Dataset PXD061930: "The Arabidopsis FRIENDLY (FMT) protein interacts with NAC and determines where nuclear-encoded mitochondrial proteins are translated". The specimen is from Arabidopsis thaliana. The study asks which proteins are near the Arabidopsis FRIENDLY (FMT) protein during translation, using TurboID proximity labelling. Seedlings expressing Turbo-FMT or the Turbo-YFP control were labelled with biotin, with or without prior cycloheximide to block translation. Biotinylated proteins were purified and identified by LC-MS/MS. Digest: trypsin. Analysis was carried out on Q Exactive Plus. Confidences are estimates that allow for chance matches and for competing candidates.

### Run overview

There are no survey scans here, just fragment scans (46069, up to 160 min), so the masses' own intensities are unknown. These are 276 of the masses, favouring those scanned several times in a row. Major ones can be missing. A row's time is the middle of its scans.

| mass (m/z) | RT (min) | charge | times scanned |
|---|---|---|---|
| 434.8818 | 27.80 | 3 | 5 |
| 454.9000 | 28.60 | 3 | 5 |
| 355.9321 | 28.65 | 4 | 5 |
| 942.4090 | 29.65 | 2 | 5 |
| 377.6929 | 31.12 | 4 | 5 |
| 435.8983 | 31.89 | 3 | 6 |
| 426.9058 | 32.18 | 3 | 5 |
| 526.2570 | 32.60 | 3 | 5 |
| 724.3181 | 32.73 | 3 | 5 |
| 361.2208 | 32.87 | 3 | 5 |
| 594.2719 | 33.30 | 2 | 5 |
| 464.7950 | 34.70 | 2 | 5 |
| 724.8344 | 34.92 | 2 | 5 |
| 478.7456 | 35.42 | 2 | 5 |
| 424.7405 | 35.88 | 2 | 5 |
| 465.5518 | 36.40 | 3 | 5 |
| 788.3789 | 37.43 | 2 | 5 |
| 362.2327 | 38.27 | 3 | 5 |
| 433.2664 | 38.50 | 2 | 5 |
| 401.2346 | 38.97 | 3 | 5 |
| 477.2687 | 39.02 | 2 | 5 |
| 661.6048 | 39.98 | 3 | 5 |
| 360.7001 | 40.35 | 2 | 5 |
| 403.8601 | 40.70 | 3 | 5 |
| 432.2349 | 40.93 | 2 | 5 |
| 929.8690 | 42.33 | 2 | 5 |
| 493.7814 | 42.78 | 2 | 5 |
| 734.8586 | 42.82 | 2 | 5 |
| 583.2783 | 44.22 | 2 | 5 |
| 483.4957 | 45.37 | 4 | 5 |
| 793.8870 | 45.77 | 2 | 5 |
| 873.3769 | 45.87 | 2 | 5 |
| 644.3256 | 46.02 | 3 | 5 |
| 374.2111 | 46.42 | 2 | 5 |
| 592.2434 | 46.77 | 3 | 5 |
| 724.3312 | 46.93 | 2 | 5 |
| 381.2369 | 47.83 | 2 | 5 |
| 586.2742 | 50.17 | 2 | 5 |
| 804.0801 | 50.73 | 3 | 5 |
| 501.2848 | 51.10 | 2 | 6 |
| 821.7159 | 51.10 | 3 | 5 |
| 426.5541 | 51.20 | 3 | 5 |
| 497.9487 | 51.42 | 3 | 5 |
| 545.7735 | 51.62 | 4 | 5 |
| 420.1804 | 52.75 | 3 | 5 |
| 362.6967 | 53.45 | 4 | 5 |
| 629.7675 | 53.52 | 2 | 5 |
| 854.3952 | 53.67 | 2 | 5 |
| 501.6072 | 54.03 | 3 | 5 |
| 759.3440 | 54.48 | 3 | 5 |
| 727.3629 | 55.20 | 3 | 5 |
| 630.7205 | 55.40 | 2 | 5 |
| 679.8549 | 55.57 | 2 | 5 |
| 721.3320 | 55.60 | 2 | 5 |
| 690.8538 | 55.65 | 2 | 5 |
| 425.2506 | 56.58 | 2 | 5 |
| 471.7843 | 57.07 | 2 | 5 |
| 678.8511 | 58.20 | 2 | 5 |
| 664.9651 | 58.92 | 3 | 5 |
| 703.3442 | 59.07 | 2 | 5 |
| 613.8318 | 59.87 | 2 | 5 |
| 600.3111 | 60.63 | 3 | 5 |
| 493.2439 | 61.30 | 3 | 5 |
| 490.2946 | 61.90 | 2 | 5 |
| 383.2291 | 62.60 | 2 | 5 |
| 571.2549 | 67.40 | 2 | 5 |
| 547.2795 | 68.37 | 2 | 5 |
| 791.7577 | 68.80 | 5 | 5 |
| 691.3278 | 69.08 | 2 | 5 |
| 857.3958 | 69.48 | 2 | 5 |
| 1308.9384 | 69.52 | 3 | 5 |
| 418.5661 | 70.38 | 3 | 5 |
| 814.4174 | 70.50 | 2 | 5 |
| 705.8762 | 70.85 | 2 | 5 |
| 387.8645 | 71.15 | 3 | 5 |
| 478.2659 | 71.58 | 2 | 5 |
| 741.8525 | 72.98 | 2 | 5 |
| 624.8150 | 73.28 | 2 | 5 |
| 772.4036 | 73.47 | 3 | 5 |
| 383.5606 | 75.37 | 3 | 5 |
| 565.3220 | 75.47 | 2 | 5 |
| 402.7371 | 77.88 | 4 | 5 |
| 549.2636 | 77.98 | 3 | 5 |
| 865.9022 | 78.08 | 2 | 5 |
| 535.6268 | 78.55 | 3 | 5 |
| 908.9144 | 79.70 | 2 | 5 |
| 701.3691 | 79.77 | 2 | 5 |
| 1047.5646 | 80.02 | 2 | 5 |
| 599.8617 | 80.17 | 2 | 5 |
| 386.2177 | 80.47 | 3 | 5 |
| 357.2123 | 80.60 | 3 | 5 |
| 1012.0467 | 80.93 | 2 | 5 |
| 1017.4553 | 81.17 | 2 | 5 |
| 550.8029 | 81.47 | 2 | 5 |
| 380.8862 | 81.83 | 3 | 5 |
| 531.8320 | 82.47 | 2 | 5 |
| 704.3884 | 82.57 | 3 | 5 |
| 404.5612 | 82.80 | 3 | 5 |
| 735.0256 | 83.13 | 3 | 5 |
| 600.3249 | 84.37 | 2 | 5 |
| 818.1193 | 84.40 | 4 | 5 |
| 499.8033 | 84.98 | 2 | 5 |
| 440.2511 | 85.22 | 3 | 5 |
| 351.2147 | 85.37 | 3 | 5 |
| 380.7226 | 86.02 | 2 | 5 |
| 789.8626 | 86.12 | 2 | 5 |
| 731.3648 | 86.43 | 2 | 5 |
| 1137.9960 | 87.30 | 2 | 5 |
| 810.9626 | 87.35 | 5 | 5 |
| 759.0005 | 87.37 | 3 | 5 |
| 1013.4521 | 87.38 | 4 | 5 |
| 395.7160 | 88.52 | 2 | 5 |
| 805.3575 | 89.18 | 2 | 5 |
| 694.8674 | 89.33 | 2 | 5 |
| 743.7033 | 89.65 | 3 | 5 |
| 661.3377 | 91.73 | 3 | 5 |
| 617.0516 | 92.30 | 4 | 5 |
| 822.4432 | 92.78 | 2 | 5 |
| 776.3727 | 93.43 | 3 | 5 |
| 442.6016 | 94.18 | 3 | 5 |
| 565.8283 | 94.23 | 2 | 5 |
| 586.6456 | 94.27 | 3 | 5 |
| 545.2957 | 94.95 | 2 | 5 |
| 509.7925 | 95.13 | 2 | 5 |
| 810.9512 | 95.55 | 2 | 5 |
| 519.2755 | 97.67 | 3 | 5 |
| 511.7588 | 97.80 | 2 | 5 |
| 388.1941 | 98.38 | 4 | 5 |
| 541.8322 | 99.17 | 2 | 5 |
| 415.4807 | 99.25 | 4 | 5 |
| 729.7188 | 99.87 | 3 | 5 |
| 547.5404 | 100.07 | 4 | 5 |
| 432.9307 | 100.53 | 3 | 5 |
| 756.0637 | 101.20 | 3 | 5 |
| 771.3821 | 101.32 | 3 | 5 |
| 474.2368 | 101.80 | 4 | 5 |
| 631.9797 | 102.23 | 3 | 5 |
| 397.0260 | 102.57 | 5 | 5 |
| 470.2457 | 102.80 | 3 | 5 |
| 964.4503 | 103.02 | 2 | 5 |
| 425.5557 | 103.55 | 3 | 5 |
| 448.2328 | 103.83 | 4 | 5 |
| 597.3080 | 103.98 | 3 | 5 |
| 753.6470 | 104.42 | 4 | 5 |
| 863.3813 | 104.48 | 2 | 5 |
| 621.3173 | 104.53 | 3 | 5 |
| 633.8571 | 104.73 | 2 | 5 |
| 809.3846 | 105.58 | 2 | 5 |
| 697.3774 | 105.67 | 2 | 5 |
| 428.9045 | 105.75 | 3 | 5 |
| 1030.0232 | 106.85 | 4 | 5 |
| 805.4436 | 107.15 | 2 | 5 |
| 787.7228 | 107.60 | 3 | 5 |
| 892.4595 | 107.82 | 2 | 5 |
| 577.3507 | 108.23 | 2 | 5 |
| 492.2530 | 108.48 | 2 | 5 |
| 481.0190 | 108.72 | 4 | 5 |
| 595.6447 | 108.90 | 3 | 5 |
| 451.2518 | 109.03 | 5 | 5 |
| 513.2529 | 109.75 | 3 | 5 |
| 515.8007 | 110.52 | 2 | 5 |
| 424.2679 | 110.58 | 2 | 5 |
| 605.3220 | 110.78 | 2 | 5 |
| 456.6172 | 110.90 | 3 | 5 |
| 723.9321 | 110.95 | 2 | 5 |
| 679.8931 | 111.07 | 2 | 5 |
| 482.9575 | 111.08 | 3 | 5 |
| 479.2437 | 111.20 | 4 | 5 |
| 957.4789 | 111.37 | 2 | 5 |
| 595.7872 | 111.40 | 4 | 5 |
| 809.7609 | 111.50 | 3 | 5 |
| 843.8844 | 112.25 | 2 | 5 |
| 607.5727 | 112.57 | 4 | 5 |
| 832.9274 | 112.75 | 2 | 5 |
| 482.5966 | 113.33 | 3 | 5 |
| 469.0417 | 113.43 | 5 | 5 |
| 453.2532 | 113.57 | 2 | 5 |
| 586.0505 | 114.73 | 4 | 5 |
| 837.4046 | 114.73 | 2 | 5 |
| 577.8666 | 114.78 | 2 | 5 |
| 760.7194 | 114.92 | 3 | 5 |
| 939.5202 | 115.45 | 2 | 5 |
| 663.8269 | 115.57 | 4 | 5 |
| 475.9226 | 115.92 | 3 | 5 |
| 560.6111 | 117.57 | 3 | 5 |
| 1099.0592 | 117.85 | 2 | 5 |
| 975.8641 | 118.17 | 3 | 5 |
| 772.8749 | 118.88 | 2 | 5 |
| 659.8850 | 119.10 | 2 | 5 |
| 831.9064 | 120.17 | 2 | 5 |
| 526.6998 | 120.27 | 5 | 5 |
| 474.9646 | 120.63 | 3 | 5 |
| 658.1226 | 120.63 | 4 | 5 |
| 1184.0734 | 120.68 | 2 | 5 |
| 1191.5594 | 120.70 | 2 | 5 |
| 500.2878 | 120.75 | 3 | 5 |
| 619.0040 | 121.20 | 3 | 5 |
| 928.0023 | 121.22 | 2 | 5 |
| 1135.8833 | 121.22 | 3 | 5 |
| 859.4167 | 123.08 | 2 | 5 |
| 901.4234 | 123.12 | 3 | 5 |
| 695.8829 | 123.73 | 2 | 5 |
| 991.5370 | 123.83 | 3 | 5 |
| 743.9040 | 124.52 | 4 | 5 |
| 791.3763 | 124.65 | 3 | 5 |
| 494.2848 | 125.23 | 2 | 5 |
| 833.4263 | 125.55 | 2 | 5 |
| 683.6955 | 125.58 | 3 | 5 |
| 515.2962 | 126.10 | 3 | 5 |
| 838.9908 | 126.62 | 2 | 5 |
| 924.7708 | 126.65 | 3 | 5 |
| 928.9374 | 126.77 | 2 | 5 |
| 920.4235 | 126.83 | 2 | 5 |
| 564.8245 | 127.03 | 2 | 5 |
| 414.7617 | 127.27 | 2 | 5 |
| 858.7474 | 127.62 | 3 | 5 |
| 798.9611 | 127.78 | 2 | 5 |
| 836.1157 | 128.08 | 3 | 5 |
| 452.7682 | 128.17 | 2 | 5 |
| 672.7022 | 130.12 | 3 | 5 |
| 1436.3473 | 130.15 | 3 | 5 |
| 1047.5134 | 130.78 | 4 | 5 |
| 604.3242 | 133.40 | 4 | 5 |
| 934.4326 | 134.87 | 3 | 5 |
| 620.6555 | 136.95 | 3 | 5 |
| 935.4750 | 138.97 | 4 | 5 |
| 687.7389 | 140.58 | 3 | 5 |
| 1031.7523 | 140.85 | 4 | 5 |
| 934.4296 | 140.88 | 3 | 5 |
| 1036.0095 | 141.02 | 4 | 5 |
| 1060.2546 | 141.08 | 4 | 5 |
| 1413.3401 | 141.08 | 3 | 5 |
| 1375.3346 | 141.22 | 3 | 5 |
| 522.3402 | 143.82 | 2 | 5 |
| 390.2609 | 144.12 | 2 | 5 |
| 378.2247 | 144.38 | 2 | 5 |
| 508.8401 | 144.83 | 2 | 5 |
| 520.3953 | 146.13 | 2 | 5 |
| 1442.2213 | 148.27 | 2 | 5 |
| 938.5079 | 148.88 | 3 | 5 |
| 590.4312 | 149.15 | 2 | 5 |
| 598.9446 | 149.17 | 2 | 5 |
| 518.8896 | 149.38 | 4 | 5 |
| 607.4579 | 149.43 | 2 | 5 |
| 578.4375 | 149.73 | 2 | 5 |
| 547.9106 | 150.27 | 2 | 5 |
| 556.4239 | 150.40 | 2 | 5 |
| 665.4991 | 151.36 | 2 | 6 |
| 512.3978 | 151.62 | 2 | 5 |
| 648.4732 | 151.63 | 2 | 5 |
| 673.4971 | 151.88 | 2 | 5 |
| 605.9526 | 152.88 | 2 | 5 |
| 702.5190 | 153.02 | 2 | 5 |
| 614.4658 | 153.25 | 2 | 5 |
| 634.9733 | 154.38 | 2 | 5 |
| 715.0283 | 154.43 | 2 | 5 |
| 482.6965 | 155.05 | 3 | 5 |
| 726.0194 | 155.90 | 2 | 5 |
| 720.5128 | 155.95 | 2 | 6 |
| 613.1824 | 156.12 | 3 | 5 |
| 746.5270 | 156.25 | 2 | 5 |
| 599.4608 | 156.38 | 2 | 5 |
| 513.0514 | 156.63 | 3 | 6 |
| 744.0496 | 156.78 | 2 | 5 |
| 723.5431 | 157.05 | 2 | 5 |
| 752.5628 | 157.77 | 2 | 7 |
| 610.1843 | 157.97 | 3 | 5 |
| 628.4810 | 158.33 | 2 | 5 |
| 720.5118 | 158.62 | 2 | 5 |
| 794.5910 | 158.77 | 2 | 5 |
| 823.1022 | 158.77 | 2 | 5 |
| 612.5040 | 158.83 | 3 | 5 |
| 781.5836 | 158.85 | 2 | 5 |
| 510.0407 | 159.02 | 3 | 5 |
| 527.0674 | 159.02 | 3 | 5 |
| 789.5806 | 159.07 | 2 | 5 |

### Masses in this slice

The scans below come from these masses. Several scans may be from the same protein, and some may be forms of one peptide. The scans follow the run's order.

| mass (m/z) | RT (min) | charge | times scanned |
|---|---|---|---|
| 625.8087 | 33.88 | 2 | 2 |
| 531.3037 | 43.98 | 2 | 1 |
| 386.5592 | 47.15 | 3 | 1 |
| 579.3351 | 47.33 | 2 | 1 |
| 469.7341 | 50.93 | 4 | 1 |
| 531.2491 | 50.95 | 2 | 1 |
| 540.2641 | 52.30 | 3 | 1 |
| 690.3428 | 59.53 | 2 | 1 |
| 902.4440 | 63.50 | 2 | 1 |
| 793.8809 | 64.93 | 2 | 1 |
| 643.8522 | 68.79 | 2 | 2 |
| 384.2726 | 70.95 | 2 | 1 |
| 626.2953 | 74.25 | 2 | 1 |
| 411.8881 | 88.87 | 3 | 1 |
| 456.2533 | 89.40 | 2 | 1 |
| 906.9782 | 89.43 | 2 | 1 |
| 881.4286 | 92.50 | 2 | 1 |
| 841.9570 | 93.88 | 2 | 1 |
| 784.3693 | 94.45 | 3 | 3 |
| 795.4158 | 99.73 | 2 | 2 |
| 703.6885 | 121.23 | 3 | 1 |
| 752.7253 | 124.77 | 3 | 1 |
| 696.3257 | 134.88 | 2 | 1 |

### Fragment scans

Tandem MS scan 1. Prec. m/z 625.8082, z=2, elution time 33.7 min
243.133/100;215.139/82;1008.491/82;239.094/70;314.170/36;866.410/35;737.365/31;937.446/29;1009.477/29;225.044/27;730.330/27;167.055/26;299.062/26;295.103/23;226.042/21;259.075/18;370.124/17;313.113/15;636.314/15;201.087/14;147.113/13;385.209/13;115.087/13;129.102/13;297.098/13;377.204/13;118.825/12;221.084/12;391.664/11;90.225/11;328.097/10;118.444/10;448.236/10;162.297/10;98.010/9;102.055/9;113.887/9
Best candidate: LEAAETSTATEK [0.99]
Ions assigned: 102.055 -> immonium E | 129.102 -> y1-H2O | 147.113 -> y1 | 201.087 -> internal-EA | 215.139 -> a2 | 243.133 -> b2 | 314.170 -> b3 | 377.204 -> y3 | 385.209 -> b4 | 448.236 -> y4 | 636.314 -> y6 | 737.365 -> y7 | 866.410 -> y8 | 937.446 -> y9 | 1008.491 -> y10

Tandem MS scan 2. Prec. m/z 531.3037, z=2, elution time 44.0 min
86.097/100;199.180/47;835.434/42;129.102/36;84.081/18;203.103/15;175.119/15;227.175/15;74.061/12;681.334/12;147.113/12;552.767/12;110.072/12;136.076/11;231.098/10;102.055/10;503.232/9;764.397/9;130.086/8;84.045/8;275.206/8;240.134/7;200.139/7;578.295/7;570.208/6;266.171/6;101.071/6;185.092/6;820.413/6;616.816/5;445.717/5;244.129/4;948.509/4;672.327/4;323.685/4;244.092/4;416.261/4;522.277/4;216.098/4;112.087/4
Best candidate: IIASVGMDKK [0.99]
Ions assigned: 84.081 -> immonium K-NH3 | 86.097 -> immonium L/I | 129.102 -> y1-H2O | 130.086 -> y1-NH3 | 147.113 -> y1 | 199.180 -> a2 | 227.175 -> b2 | 244.129 -> internal-DK | 275.206 -> y2 | 578.295 -> y5 | 764.397 -> y7 | 835.434 -> y8 | 948.509 -> y9

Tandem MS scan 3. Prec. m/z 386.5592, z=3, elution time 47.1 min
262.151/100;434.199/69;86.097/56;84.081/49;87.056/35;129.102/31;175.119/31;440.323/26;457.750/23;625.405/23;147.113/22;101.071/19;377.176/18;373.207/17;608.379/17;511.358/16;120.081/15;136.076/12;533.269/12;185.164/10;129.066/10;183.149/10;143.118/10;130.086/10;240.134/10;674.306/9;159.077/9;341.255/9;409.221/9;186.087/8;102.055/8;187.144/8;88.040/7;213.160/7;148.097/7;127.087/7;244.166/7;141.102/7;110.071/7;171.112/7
Best candidate: KLVVANVGDSR [0.98]
Ions assigned: 84.081 -> immonium K-NH3 | 86.097 -> immonium L/I | 87.056 -> immonium N | 88.040 -> immonium D | 143.118 -> internal-VA-CO | 171.112 -> internal-VA | 175.119 -> y1 | 185.164 -> internal-LV-CO | 186.087 -> internal-AN | 213.160 -> internal-LV | 262.151 -> y2 | 341.255 -> b3 | 377.176 -> y3 | 434.199 -> y4 | 440.323 -> b4 | 511.358 -> b5 | 533.269 -> y5 | 608.379 -> b6-NH3 | 625.405 -> b6

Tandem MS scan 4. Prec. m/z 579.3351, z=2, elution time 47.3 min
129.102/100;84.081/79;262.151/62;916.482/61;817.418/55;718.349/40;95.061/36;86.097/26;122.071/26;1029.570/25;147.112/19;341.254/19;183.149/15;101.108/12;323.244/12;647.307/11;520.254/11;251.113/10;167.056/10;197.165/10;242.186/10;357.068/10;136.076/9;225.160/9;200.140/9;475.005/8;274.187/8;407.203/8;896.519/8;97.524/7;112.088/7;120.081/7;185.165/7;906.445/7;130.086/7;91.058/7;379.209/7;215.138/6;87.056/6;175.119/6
The same neutral mass as scan 3, at another charge and at about the same time. The peaks in common include scan 3's b3, y1 and y2.
Best candidate: KLVVANVGDSR [0.98]
Ions assigned: 84.081 -> immonium K-NH3 | 86.097 -> immonium L/I | 87.056 -> immonium N | 101.108 -> a1 | 112.088 -> immonium R-NH3 | 175.119 -> y1 | 225.160 -> b2-NH3 | 242.186 -> b2 | 262.151 -> y2 | 323.244 -> b3-H2O | 341.254 -> b3 | 647.307 -> y6 | 718.349 -> y7 | 817.418 -> y8 | 896.519 -> b9 | 916.482 -> y9 | 1029.570 -> y10

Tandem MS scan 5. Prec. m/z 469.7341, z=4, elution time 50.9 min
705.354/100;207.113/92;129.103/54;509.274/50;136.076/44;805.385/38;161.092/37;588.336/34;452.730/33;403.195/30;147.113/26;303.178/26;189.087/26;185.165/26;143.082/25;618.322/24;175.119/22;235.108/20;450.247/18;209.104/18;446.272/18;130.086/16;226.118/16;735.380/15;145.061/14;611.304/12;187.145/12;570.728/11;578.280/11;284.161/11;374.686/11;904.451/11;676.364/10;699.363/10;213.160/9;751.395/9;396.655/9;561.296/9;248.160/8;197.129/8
Best candidate: N(deam)GVAHQLSVDHEPSKEK [0.55]
Ions assigned: 129.103 -> y1-H2O | 130.086 -> y1-NH3 | 145.061 -> a2 | 147.113 -> y1 | 578.280 -> y10^2 | 588.336 -> y5 | 699.363 -> y6-H2O

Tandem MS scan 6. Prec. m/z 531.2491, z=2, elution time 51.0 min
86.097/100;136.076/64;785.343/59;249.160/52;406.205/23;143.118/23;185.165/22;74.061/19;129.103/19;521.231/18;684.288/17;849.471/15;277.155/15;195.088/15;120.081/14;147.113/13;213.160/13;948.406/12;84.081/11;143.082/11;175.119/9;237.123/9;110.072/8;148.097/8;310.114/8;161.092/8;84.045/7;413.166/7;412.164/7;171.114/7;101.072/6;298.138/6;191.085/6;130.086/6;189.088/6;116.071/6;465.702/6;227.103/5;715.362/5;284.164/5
Best candidate: LYTYDSGSR [0.99]
Ions assigned: 74.061 -> immonium T | 86.097 -> immonium L/I | 136.076 -> immonium Y | 175.119 -> y1 | 249.160 -> a2 | 277.155 -> b2 | 406.205 -> y4 | 465.702 -> y8-H2O^2 | 521.231 -> y5 | 684.288 -> y6 | 785.343 -> y7 | 948.406 -> y8

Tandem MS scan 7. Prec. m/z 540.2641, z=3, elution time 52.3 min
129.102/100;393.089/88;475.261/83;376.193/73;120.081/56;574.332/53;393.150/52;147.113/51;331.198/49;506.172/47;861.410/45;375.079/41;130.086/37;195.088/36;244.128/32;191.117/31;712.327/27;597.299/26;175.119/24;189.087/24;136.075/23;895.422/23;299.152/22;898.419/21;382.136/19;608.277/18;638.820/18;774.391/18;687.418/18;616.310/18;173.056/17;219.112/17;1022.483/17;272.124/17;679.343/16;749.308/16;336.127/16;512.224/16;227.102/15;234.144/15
Best candidate: N(deam)GVAHQLSVDHEPSK [0.98]
Ions assigned: 129.102 -> y1-H2O | 130.086 -> y1-NH3 | 147.113 -> y1 | 173.056 -> b2 | 234.144 -> y2 | 244.128 -> a3 | 272.124 -> b3 | 299.152 -> y5^2 | 331.198 -> y3 | 382.136 -> internal-DHE | 597.299 -> y5 | 608.277 -> b6 | 638.820 -> y11^2 | 712.327 -> y6 | 898.419 -> y8 | 1022.483 -> b10

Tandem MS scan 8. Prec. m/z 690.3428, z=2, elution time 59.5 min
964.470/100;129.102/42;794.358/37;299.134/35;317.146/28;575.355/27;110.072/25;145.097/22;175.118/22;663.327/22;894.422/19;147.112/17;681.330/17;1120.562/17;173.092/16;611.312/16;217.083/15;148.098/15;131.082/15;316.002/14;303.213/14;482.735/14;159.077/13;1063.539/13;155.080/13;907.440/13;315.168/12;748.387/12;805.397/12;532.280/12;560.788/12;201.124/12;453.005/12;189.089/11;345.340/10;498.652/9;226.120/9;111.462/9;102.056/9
Best candidate: SATGVGIMMNDRK [0.99]
Ions assigned: 129.102 -> y1-H2O | 131.082 -> a2 | 145.097 -> internal-AT-CO | 147.112 -> y1 | 155.080 -> internal-AT-H2O | 159.077 -> b2 | 173.092 -> internal-AT | 299.134 -> b4-H2O | 303.213 -> y2 | 315.168 -> internal-TGVG | 317.146 -> b4 | 482.735 -> y8^2 | 532.280 -> y4 | 560.788 -> y10^2 | 611.312 -> y11^2 | 663.327 -> y5 | 681.330 -> precursor-H2O^2 | 794.358 -> y6 | 907.440 -> y7 | 964.470 -> y8 | 1063.539 -> y9 | 1120.562 -> y10

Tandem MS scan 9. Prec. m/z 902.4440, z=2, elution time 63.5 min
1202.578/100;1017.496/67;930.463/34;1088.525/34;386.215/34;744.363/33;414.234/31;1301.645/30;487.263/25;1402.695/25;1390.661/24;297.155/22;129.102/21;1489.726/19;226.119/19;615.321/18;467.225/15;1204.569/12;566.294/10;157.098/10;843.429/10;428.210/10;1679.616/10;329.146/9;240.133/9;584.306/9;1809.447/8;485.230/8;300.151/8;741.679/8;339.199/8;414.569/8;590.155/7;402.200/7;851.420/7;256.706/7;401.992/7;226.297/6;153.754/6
Best candidate: GVSASTVNASSVEQTPNR [0.99]
Ions assigned: 129.102 -> a2 | 157.098 -> b2 | 226.119 -> b3-H2O | 297.155 -> b4-H2O | 386.215 -> y3 | 402.200 -> b5 | 487.263 -> y4 | 584.306 -> b7-H2O | 615.321 -> y5 | 744.363 -> y6 | 843.429 -> y7 | 930.463 -> y8 | 1017.496 -> y9 | 1088.525 -> y10 | 1202.578 -> y11 | 1301.645 -> y12 | 1402.695 -> y13 | 1489.726 -> y14

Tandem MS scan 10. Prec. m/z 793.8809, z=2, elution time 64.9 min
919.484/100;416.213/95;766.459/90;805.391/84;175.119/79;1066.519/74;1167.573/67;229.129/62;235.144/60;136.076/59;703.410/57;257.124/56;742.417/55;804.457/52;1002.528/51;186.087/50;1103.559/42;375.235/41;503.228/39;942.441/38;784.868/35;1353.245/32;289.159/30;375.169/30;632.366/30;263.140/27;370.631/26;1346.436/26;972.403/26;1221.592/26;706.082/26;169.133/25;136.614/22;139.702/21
Best candidate: AGGAYTM(ox)N(deam)TASAVTVR [0.99]
Ions assigned: 136.076 -> immonium Y | 175.119 -> y1 | 186.087 -> b3 | 229.129 -> a4 | 257.124 -> b4 | 375.235 -> y3 | 503.228 -> b6-H2O | 632.366 -> y6 | 703.410 -> y7 | 784.868 -> precursor-H2O^2 | 804.457 -> y8 | 919.484 -> y9 | 1002.528 -> y10-CH4SO | 1066.519 -> y10 | 1167.573 -> y11

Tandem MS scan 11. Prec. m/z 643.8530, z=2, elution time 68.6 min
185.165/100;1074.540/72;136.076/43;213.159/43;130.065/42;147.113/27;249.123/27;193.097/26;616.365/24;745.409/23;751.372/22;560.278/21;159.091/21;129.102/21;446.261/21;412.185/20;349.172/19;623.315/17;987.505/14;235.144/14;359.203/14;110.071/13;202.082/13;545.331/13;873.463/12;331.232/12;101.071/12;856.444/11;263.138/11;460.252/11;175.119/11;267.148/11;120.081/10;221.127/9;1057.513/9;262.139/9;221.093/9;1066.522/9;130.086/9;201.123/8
Best candidate: VLSNQEAVDAIK [0.99]
Ions assigned: 101.071 -> immonium Q | 129.102 -> y1-H2O | 130.086 -> y1-NH3 | 147.113 -> y1 | 185.165 -> a2 | 201.123 -> internal-LS | 202.082 -> internal-SN | 213.159 -> b2 | 331.232 -> y3 | 446.261 -> y4 | 545.331 -> y5 | 616.365 -> y6 | 745.409 -> y7 | 856.444 -> y8-NH3 | 873.463 -> y8 | 987.505 -> y9 | 1057.513 -> y10-NH3 | 1074.540 -> y10

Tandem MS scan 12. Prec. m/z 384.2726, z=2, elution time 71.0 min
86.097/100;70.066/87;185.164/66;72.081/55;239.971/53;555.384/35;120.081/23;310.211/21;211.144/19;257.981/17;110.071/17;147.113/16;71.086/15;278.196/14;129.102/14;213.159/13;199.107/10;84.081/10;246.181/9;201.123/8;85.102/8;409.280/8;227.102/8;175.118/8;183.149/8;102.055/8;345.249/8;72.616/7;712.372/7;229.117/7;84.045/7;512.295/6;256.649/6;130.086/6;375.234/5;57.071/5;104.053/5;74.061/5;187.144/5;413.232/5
Best candidate: VIPLVVK [0.95]
Ions assigned: 70.066 -> immonium P | 72.081 -> immonium V | 84.081 -> immonium K-NH3 | 86.097 -> immonium L/I | 129.102 -> y1-H2O | 130.086 -> y1-NH3 | 147.113 -> y1 | 183.149 -> internal-IP-CO | 185.164 -> a2 | 211.144 -> internal-IP | 213.159 -> b2 | 246.181 -> y2 | 278.196 -> y5^2 | 310.211 -> b3 | 345.249 -> y3 | 409.280 -> internal-PLVV | 555.384 -> y5

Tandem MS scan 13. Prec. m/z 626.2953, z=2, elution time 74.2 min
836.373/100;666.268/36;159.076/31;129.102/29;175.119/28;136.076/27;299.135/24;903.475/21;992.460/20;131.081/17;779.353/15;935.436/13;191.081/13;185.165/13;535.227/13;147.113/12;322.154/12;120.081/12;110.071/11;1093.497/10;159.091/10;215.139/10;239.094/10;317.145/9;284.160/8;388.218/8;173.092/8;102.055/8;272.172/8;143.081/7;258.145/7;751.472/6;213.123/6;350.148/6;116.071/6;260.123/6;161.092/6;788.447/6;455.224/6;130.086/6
Compared with scan 8, the neutral mass is about 128.10 Da lighter. The peaks in common include scan 8's b2 and b4. Shifted by that mass: scan 8's y2 to 175.119 (y1 here), y5 to 535.227 (y4 here), y6 to 666.268 (y5 here), y7 to 779.353 (y6 here), y8 to 836.373 (y7 here).
Best candidate: SATGVGIMMNDR [0.99]
Ions assigned: 131.081 -> a2 | 159.076 -> b2 | 173.092 -> internal-AT | 175.119 -> y1 | 258.145 -> internal-TGV | 260.123 -> b3 | 299.135 -> b4-H2O | 317.145 -> b4 | 455.224 -> b6-H2O | 535.227 -> y4 | 666.268 -> y5 | 779.353 -> y6 | 836.373 -> y7 | 935.436 -> y8 | 992.460 -> y9

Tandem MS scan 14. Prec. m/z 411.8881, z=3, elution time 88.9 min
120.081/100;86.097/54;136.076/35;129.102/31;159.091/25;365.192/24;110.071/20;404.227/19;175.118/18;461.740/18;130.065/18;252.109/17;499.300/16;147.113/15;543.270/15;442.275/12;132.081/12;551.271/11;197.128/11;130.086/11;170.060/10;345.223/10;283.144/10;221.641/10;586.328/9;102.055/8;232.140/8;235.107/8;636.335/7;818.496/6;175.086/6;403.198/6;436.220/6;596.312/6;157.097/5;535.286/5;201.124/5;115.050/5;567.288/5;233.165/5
Best candidate: NHLWPSGPLGR [0.99]
Ions assigned: 86.097 -> immonium L/I | 110.071 -> immonium H | 159.091 -> immonium W | 175.118 -> y1 | 221.641 -> y4^2 | 232.140 -> y2 | 252.109 -> b2 | 345.223 -> y3 | 365.192 -> b3 | 442.275 -> y4 | 499.300 -> y5 | 551.271 -> b4 | 586.328 -> y6

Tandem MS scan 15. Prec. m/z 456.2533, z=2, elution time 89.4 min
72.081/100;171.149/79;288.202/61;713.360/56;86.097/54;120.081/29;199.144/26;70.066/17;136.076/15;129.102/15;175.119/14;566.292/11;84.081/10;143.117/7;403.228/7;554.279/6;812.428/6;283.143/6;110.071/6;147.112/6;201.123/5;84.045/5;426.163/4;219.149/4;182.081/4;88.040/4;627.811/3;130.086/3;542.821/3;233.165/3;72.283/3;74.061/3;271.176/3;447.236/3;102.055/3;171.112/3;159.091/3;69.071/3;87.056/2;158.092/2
Best candidate: VVFYDIR [0.99]
Ions assigned: 72.081 -> immonium V | 86.097 -> immonium L/I | 88.040 -> immonium D | 120.081 -> immonium F | 136.076 -> immonium Y | 158.092 -> y1-NH3 | 171.149 -> a2 | 175.119 -> y1 | 199.144 -> b2 | 271.176 -> y2-NH3 | 288.202 -> y2 | 403.228 -> y3 | 426.163 -> internal-FYD | 566.292 -> y4 | 713.360 -> y5 | 812.428 -> y6

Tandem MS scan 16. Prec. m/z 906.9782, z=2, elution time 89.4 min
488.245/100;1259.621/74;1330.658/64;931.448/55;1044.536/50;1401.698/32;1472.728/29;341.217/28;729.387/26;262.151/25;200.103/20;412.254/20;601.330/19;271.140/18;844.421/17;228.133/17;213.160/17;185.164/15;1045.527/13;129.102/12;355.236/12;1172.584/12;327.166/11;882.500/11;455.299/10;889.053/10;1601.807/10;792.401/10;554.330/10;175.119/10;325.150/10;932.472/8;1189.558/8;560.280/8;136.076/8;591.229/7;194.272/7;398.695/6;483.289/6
Best candidate: LVQAAASQLSDQLPESR [0.99]
Ions assigned: 175.119 -> y1 | 185.164 -> a2 | 200.103 -> internal-QA | 213.160 -> b2 | 228.133 -> internal-VQ | 262.151 -> y2 | 271.140 -> internal-QAA | 341.217 -> b3 | 412.254 -> b4 | 455.299 -> a5 | 483.289 -> b5 | 488.245 -> y4 | 554.330 -> b6 | 601.330 -> y5 | 729.387 -> y6 | 844.421 -> y7 | 882.500 -> b9 | 931.448 -> y8 | 1044.536 -> y9 | 1172.584 -> y10 | 1259.621 -> y11 | 1330.658 -> y12 | 1401.698 -> y13 | 1472.728 -> y14

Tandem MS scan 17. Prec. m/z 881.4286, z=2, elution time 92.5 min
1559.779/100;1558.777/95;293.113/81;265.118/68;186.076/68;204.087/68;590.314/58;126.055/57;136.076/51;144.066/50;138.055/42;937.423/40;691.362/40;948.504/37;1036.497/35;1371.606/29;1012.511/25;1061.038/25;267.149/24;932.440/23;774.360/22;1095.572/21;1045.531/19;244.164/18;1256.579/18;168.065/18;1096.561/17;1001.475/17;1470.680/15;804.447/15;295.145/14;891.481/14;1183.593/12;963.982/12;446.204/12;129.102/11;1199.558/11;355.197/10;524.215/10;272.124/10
Best candidate: AAFSSFGSITPTASSK and O-linked sugar of composition HexNAc1 (+203.079 Da), position not fixed by the fragments [0.90]
Ions assigned: 129.102 -> y1-H2O | 138.055 -> HexNAc fragment | 144.066 -> HexNAc fragment | 168.065 -> HexNAc-2H2O | 186.076 -> HexNAc-H2O | 204.087 -> HexNAc | 446.204 -> b5-H2O | 590.314 -> y6 | 691.362 -> y7 | 804.447 -> y8 | 891.481 -> y9 | 948.504 -> y10 | 1095.572 -> y11 | 1558.777 -> Y0 | 1559.779 -> Y0+i

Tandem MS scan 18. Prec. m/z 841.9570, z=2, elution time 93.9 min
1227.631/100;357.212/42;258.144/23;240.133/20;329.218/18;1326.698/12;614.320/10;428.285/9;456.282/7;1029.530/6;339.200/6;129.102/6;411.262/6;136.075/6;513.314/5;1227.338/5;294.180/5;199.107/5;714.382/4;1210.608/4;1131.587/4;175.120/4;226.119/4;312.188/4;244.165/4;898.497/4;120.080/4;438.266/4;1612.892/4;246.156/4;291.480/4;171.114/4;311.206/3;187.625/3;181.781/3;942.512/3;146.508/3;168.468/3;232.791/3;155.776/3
Best candidate: GSLVVPTSVENSPQLR [0.99]
Ions assigned: 171.114 -> internal-PT-CO | 175.120 -> y1 | 199.107 -> internal-PT | 226.119 -> internal-PQ | 240.133 -> b3-H2O | 258.144 -> b3 | 329.218 -> a4 | 339.200 -> b4-H2O | 357.212 -> b4 | 428.285 -> a5 | 438.266 -> b5-H2O | 456.282 -> b5 | 513.314 -> y4 | 614.320 -> y11^2 | 714.382 -> y6 | 1029.530 -> y9 | 1210.608 -> y11-NH3 | 1227.631 -> y11 | 1326.698 -> y12

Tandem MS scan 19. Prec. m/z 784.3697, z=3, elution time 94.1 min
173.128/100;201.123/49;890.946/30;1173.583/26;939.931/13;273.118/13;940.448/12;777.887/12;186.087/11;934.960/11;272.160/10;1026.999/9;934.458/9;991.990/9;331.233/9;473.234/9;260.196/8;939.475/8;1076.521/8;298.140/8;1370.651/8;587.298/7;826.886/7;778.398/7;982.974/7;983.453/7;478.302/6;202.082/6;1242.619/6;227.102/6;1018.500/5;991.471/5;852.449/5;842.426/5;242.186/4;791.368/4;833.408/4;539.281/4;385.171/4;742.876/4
Best candidate: unidentified

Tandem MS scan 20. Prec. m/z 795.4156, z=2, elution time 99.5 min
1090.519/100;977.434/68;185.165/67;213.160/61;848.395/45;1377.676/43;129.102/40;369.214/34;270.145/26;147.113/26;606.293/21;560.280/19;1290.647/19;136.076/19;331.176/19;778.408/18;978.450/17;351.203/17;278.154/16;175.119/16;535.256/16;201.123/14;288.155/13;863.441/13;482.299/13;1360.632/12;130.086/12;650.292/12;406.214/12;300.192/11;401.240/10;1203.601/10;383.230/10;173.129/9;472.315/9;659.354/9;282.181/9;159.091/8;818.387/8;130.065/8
Best candidate: VLSSILENQAEQMK [0.99]
Ions assigned: 129.102 -> y1-H2O | 130.086 -> y1-NH3 | 147.113 -> y1 | 173.129 -> internal-LS-CO | 185.165 -> a2 | 201.123 -> internal-LS | 213.160 -> b2 | 270.145 -> internal-LSS-H2O | 278.154 -> y2 | 282.181 -> b3-H2O | 288.155 -> internal-LSS | 300.192 -> b3 | 369.214 -> b4-H2O | 401.240 -> internal-LSSI | 406.214 -> y3 | 482.299 -> b5-H2O | 535.256 -> y4 | 606.293 -> y5 | 848.395 -> y7 | 977.434 -> y8 | 1090.519 -> y9 | 1203.601 -> y10 | 1290.647 -> y11 | 1360.632 -> y12-NH3 | 1377.676 -> y12

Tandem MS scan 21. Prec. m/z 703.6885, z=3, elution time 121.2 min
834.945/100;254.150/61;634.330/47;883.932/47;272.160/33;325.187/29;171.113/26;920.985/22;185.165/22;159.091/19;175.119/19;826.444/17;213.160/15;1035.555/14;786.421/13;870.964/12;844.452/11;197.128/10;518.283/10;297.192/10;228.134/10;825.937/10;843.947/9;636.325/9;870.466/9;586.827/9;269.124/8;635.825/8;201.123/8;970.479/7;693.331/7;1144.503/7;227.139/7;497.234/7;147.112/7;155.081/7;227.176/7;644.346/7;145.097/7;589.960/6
Best candidate: GITAPGNIDSLRLS(ph)PNFTR [0.75]; else GITAPGNIDS(ph)LRLSPNFTR [0.10]
Ions assigned (first sequence): 155.081 -> internal-PG | 171.113 -> b2 | 175.119 -> y1 | 201.123 -> internal-SL | 228.134 -> internal-NI | 254.150 -> b3-H2O | 269.124 -> internal-PGN | 272.160 -> b3 | 325.187 -> b4-H2O | 497.234 -> internal-PGNID | 586.827 -> y10-H3PO4^2 | 634.330 -> y5 | 635.825 -> y10^2 | 636.325 -> y10^2+i | 644.346 -> y11-H3PO4^2 | 693.331 -> y11^2 | 786.421 -> y14-H3PO4^2 | 834.945 -> y15-H3PO4^2 | 870.466 -> y16-H3PO4^2 | 870.964 -> y16-H3PO4^2+i | 883.932 -> y15^2 | 920.985 -> y17-H3PO4^2

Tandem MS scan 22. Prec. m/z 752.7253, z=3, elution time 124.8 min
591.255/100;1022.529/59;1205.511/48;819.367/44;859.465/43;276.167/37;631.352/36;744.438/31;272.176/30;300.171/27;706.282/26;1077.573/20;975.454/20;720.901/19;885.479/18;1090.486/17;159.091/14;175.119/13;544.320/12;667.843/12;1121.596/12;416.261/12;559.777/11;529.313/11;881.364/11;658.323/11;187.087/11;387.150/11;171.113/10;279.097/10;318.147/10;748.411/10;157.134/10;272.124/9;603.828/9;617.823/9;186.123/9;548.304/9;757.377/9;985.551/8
Best candidate: (ac)-AEEAHKVTLNVYDLSQGLAR [0.90]
Ions assigned: 175.119 -> y1 | 416.261 -> y4 | 544.320 -> y5 | 559.777 -> b10-NH3^2 | 617.823 -> b11^2 | 631.352 -> y6 | 744.438 -> y7 | 859.465 -> y8 | 1022.529 -> y9 | 1121.596 -> y10

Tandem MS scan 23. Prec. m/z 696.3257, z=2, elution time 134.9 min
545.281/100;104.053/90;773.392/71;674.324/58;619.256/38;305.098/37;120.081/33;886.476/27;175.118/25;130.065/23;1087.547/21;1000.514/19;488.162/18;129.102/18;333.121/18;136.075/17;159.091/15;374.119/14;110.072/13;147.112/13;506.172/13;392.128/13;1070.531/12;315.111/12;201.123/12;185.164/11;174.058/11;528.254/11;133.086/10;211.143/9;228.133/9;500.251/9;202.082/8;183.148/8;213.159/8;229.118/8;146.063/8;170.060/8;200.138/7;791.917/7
Best candidate: (ac)-MMSNLVEPSWR [0.99]
Ions assigned: 104.053 -> immonium M | 146.063 -> a1 | 159.091 -> immonium W | 174.058 -> b1 | 175.118 -> y1 | 185.164 -> internal-LV-CO | 200.138 -> internal-NL-CO | 201.123 -> internal-VE-CO | 202.082 -> internal-SN | 213.159 -> internal-LV | 228.133 -> internal-NL | 229.118 -> internal-VE | 305.098 -> b2 | 315.111 -> internal-MSN-H2O | 333.121 -> internal-MSN | 374.119 -> b3-H2O | 392.128 -> b3 | 488.162 -> b4-H2O | 506.172 -> b4 | 528.254 -> y4-NH3 | 545.281 -> y4 | 619.256 -> b5 | 674.324 -> y5 | 773.392 -> y6 | 886.476 -> y7 | 1000.514 -> y8 | 1070.531 -> y9-NH3 | 1087.547 -> y9

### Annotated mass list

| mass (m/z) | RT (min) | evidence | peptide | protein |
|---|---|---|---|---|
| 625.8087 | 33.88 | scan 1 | LEAAETSTATEK | T1B9.26 |
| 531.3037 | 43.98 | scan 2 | IIASVGMDKK | NEDD1 |
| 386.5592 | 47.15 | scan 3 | KLVVANVGDSR | At4g28400 (or a close relative) |
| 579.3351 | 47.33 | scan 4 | KLVVANVGDSR | At4g28400 (or a close relative) |
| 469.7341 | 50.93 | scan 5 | N(deam)GVAHQLSVDHEPSKEK (uncertain) | At4g28400, if the peptide is right |
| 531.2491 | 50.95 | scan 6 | LYTYDSGSR | NEDD1 |
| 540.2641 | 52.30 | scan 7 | N(deam)GVAHQLSVDHEPSK | At4g28400 |
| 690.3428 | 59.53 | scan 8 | SATGVGIMMNDRK | ADH2 |
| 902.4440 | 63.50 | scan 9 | GVSASTVNASSVEQTPNR | NEDD1 |
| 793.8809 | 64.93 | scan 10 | AGGAYTM(ox)N(deam)TASAVTVR | RPL37AC (or a close relative) |
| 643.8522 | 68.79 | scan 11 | VLSNQEAVDAIK | At4g28400 |
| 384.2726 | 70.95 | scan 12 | VIPLVVK | TOG domain-containing protein (A0A5S9Y454) |
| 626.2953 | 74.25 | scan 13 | SATGVGIMMNDR | ADH2 |
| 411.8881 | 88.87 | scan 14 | NHLWPSGPLGR | NEDD1 |
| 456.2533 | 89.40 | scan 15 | VVFYDIR | NEDD1 |
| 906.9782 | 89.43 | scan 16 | LVQAAASQLSDQLPESR | TOG domain-containing protein (A0A5S9Y454) |
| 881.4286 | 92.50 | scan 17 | AAFSSFGSITPTASSK plus O-linked sugar of composition HexNAc1 (+203.079 Da), site not determined | NEDD1 |
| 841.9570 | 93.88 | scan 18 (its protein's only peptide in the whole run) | GSLVVPTSVENSPQLR | IQD24 (rests on one peptide) |
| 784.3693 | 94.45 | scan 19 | no label | - |
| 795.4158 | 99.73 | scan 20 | VLSSILENQAEQMK | NEDD1 |
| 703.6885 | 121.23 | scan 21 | GITAPGNIDSLRLS(ph)PNFTR (site uncertain) | NEDD1 |
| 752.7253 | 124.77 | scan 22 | (ac)-AEEAHKVTLNVYDLSQGLAR | T1B9.26 |
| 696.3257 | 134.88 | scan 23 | (ac)-MMSNLVEPSWR | NEDD1 |

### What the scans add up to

- Scans 1 and 22: 2 peptides of PPPDE putative thiol peptidase family protein (T1B9.26, Q9SFT9). These scans cover residues 2-21 and 187-198 of its 265 residues.
- Scans 2, 6, 9, 14, 15, 17, 20, 21 and 23: 9 peptides of Protein NEDD1 (NEDD1, B3H5K9). These scans cover residues 1-11, 237-255, 288-294, 369-397, 484-499, 607-625 and 753-766 of its 782 residues.
- Scans 3, 4, 7 and 11: 3 peptides of Probable protein phosphatase 2C 58 (At4g28400, Q93YW5). These scans cover residues 140-150, 156-170 and 239-250 of its 283 residues. 1 of the peptides could also come from a close relative. Scan 5 may belong here too.
- Scans 8 and 13: 2 peptides of Alcohol dehydrogenase class-3 (ADH2, Q96533). These scans cover residues 118-130 of its 379 residues.
- Scans 12 and 16: 2 peptides of TOG domain-containing protein (C24_LOCUS22139, A0A5S9Y454). These scans cover residues 134-140 and 253-269 of its 352 residues.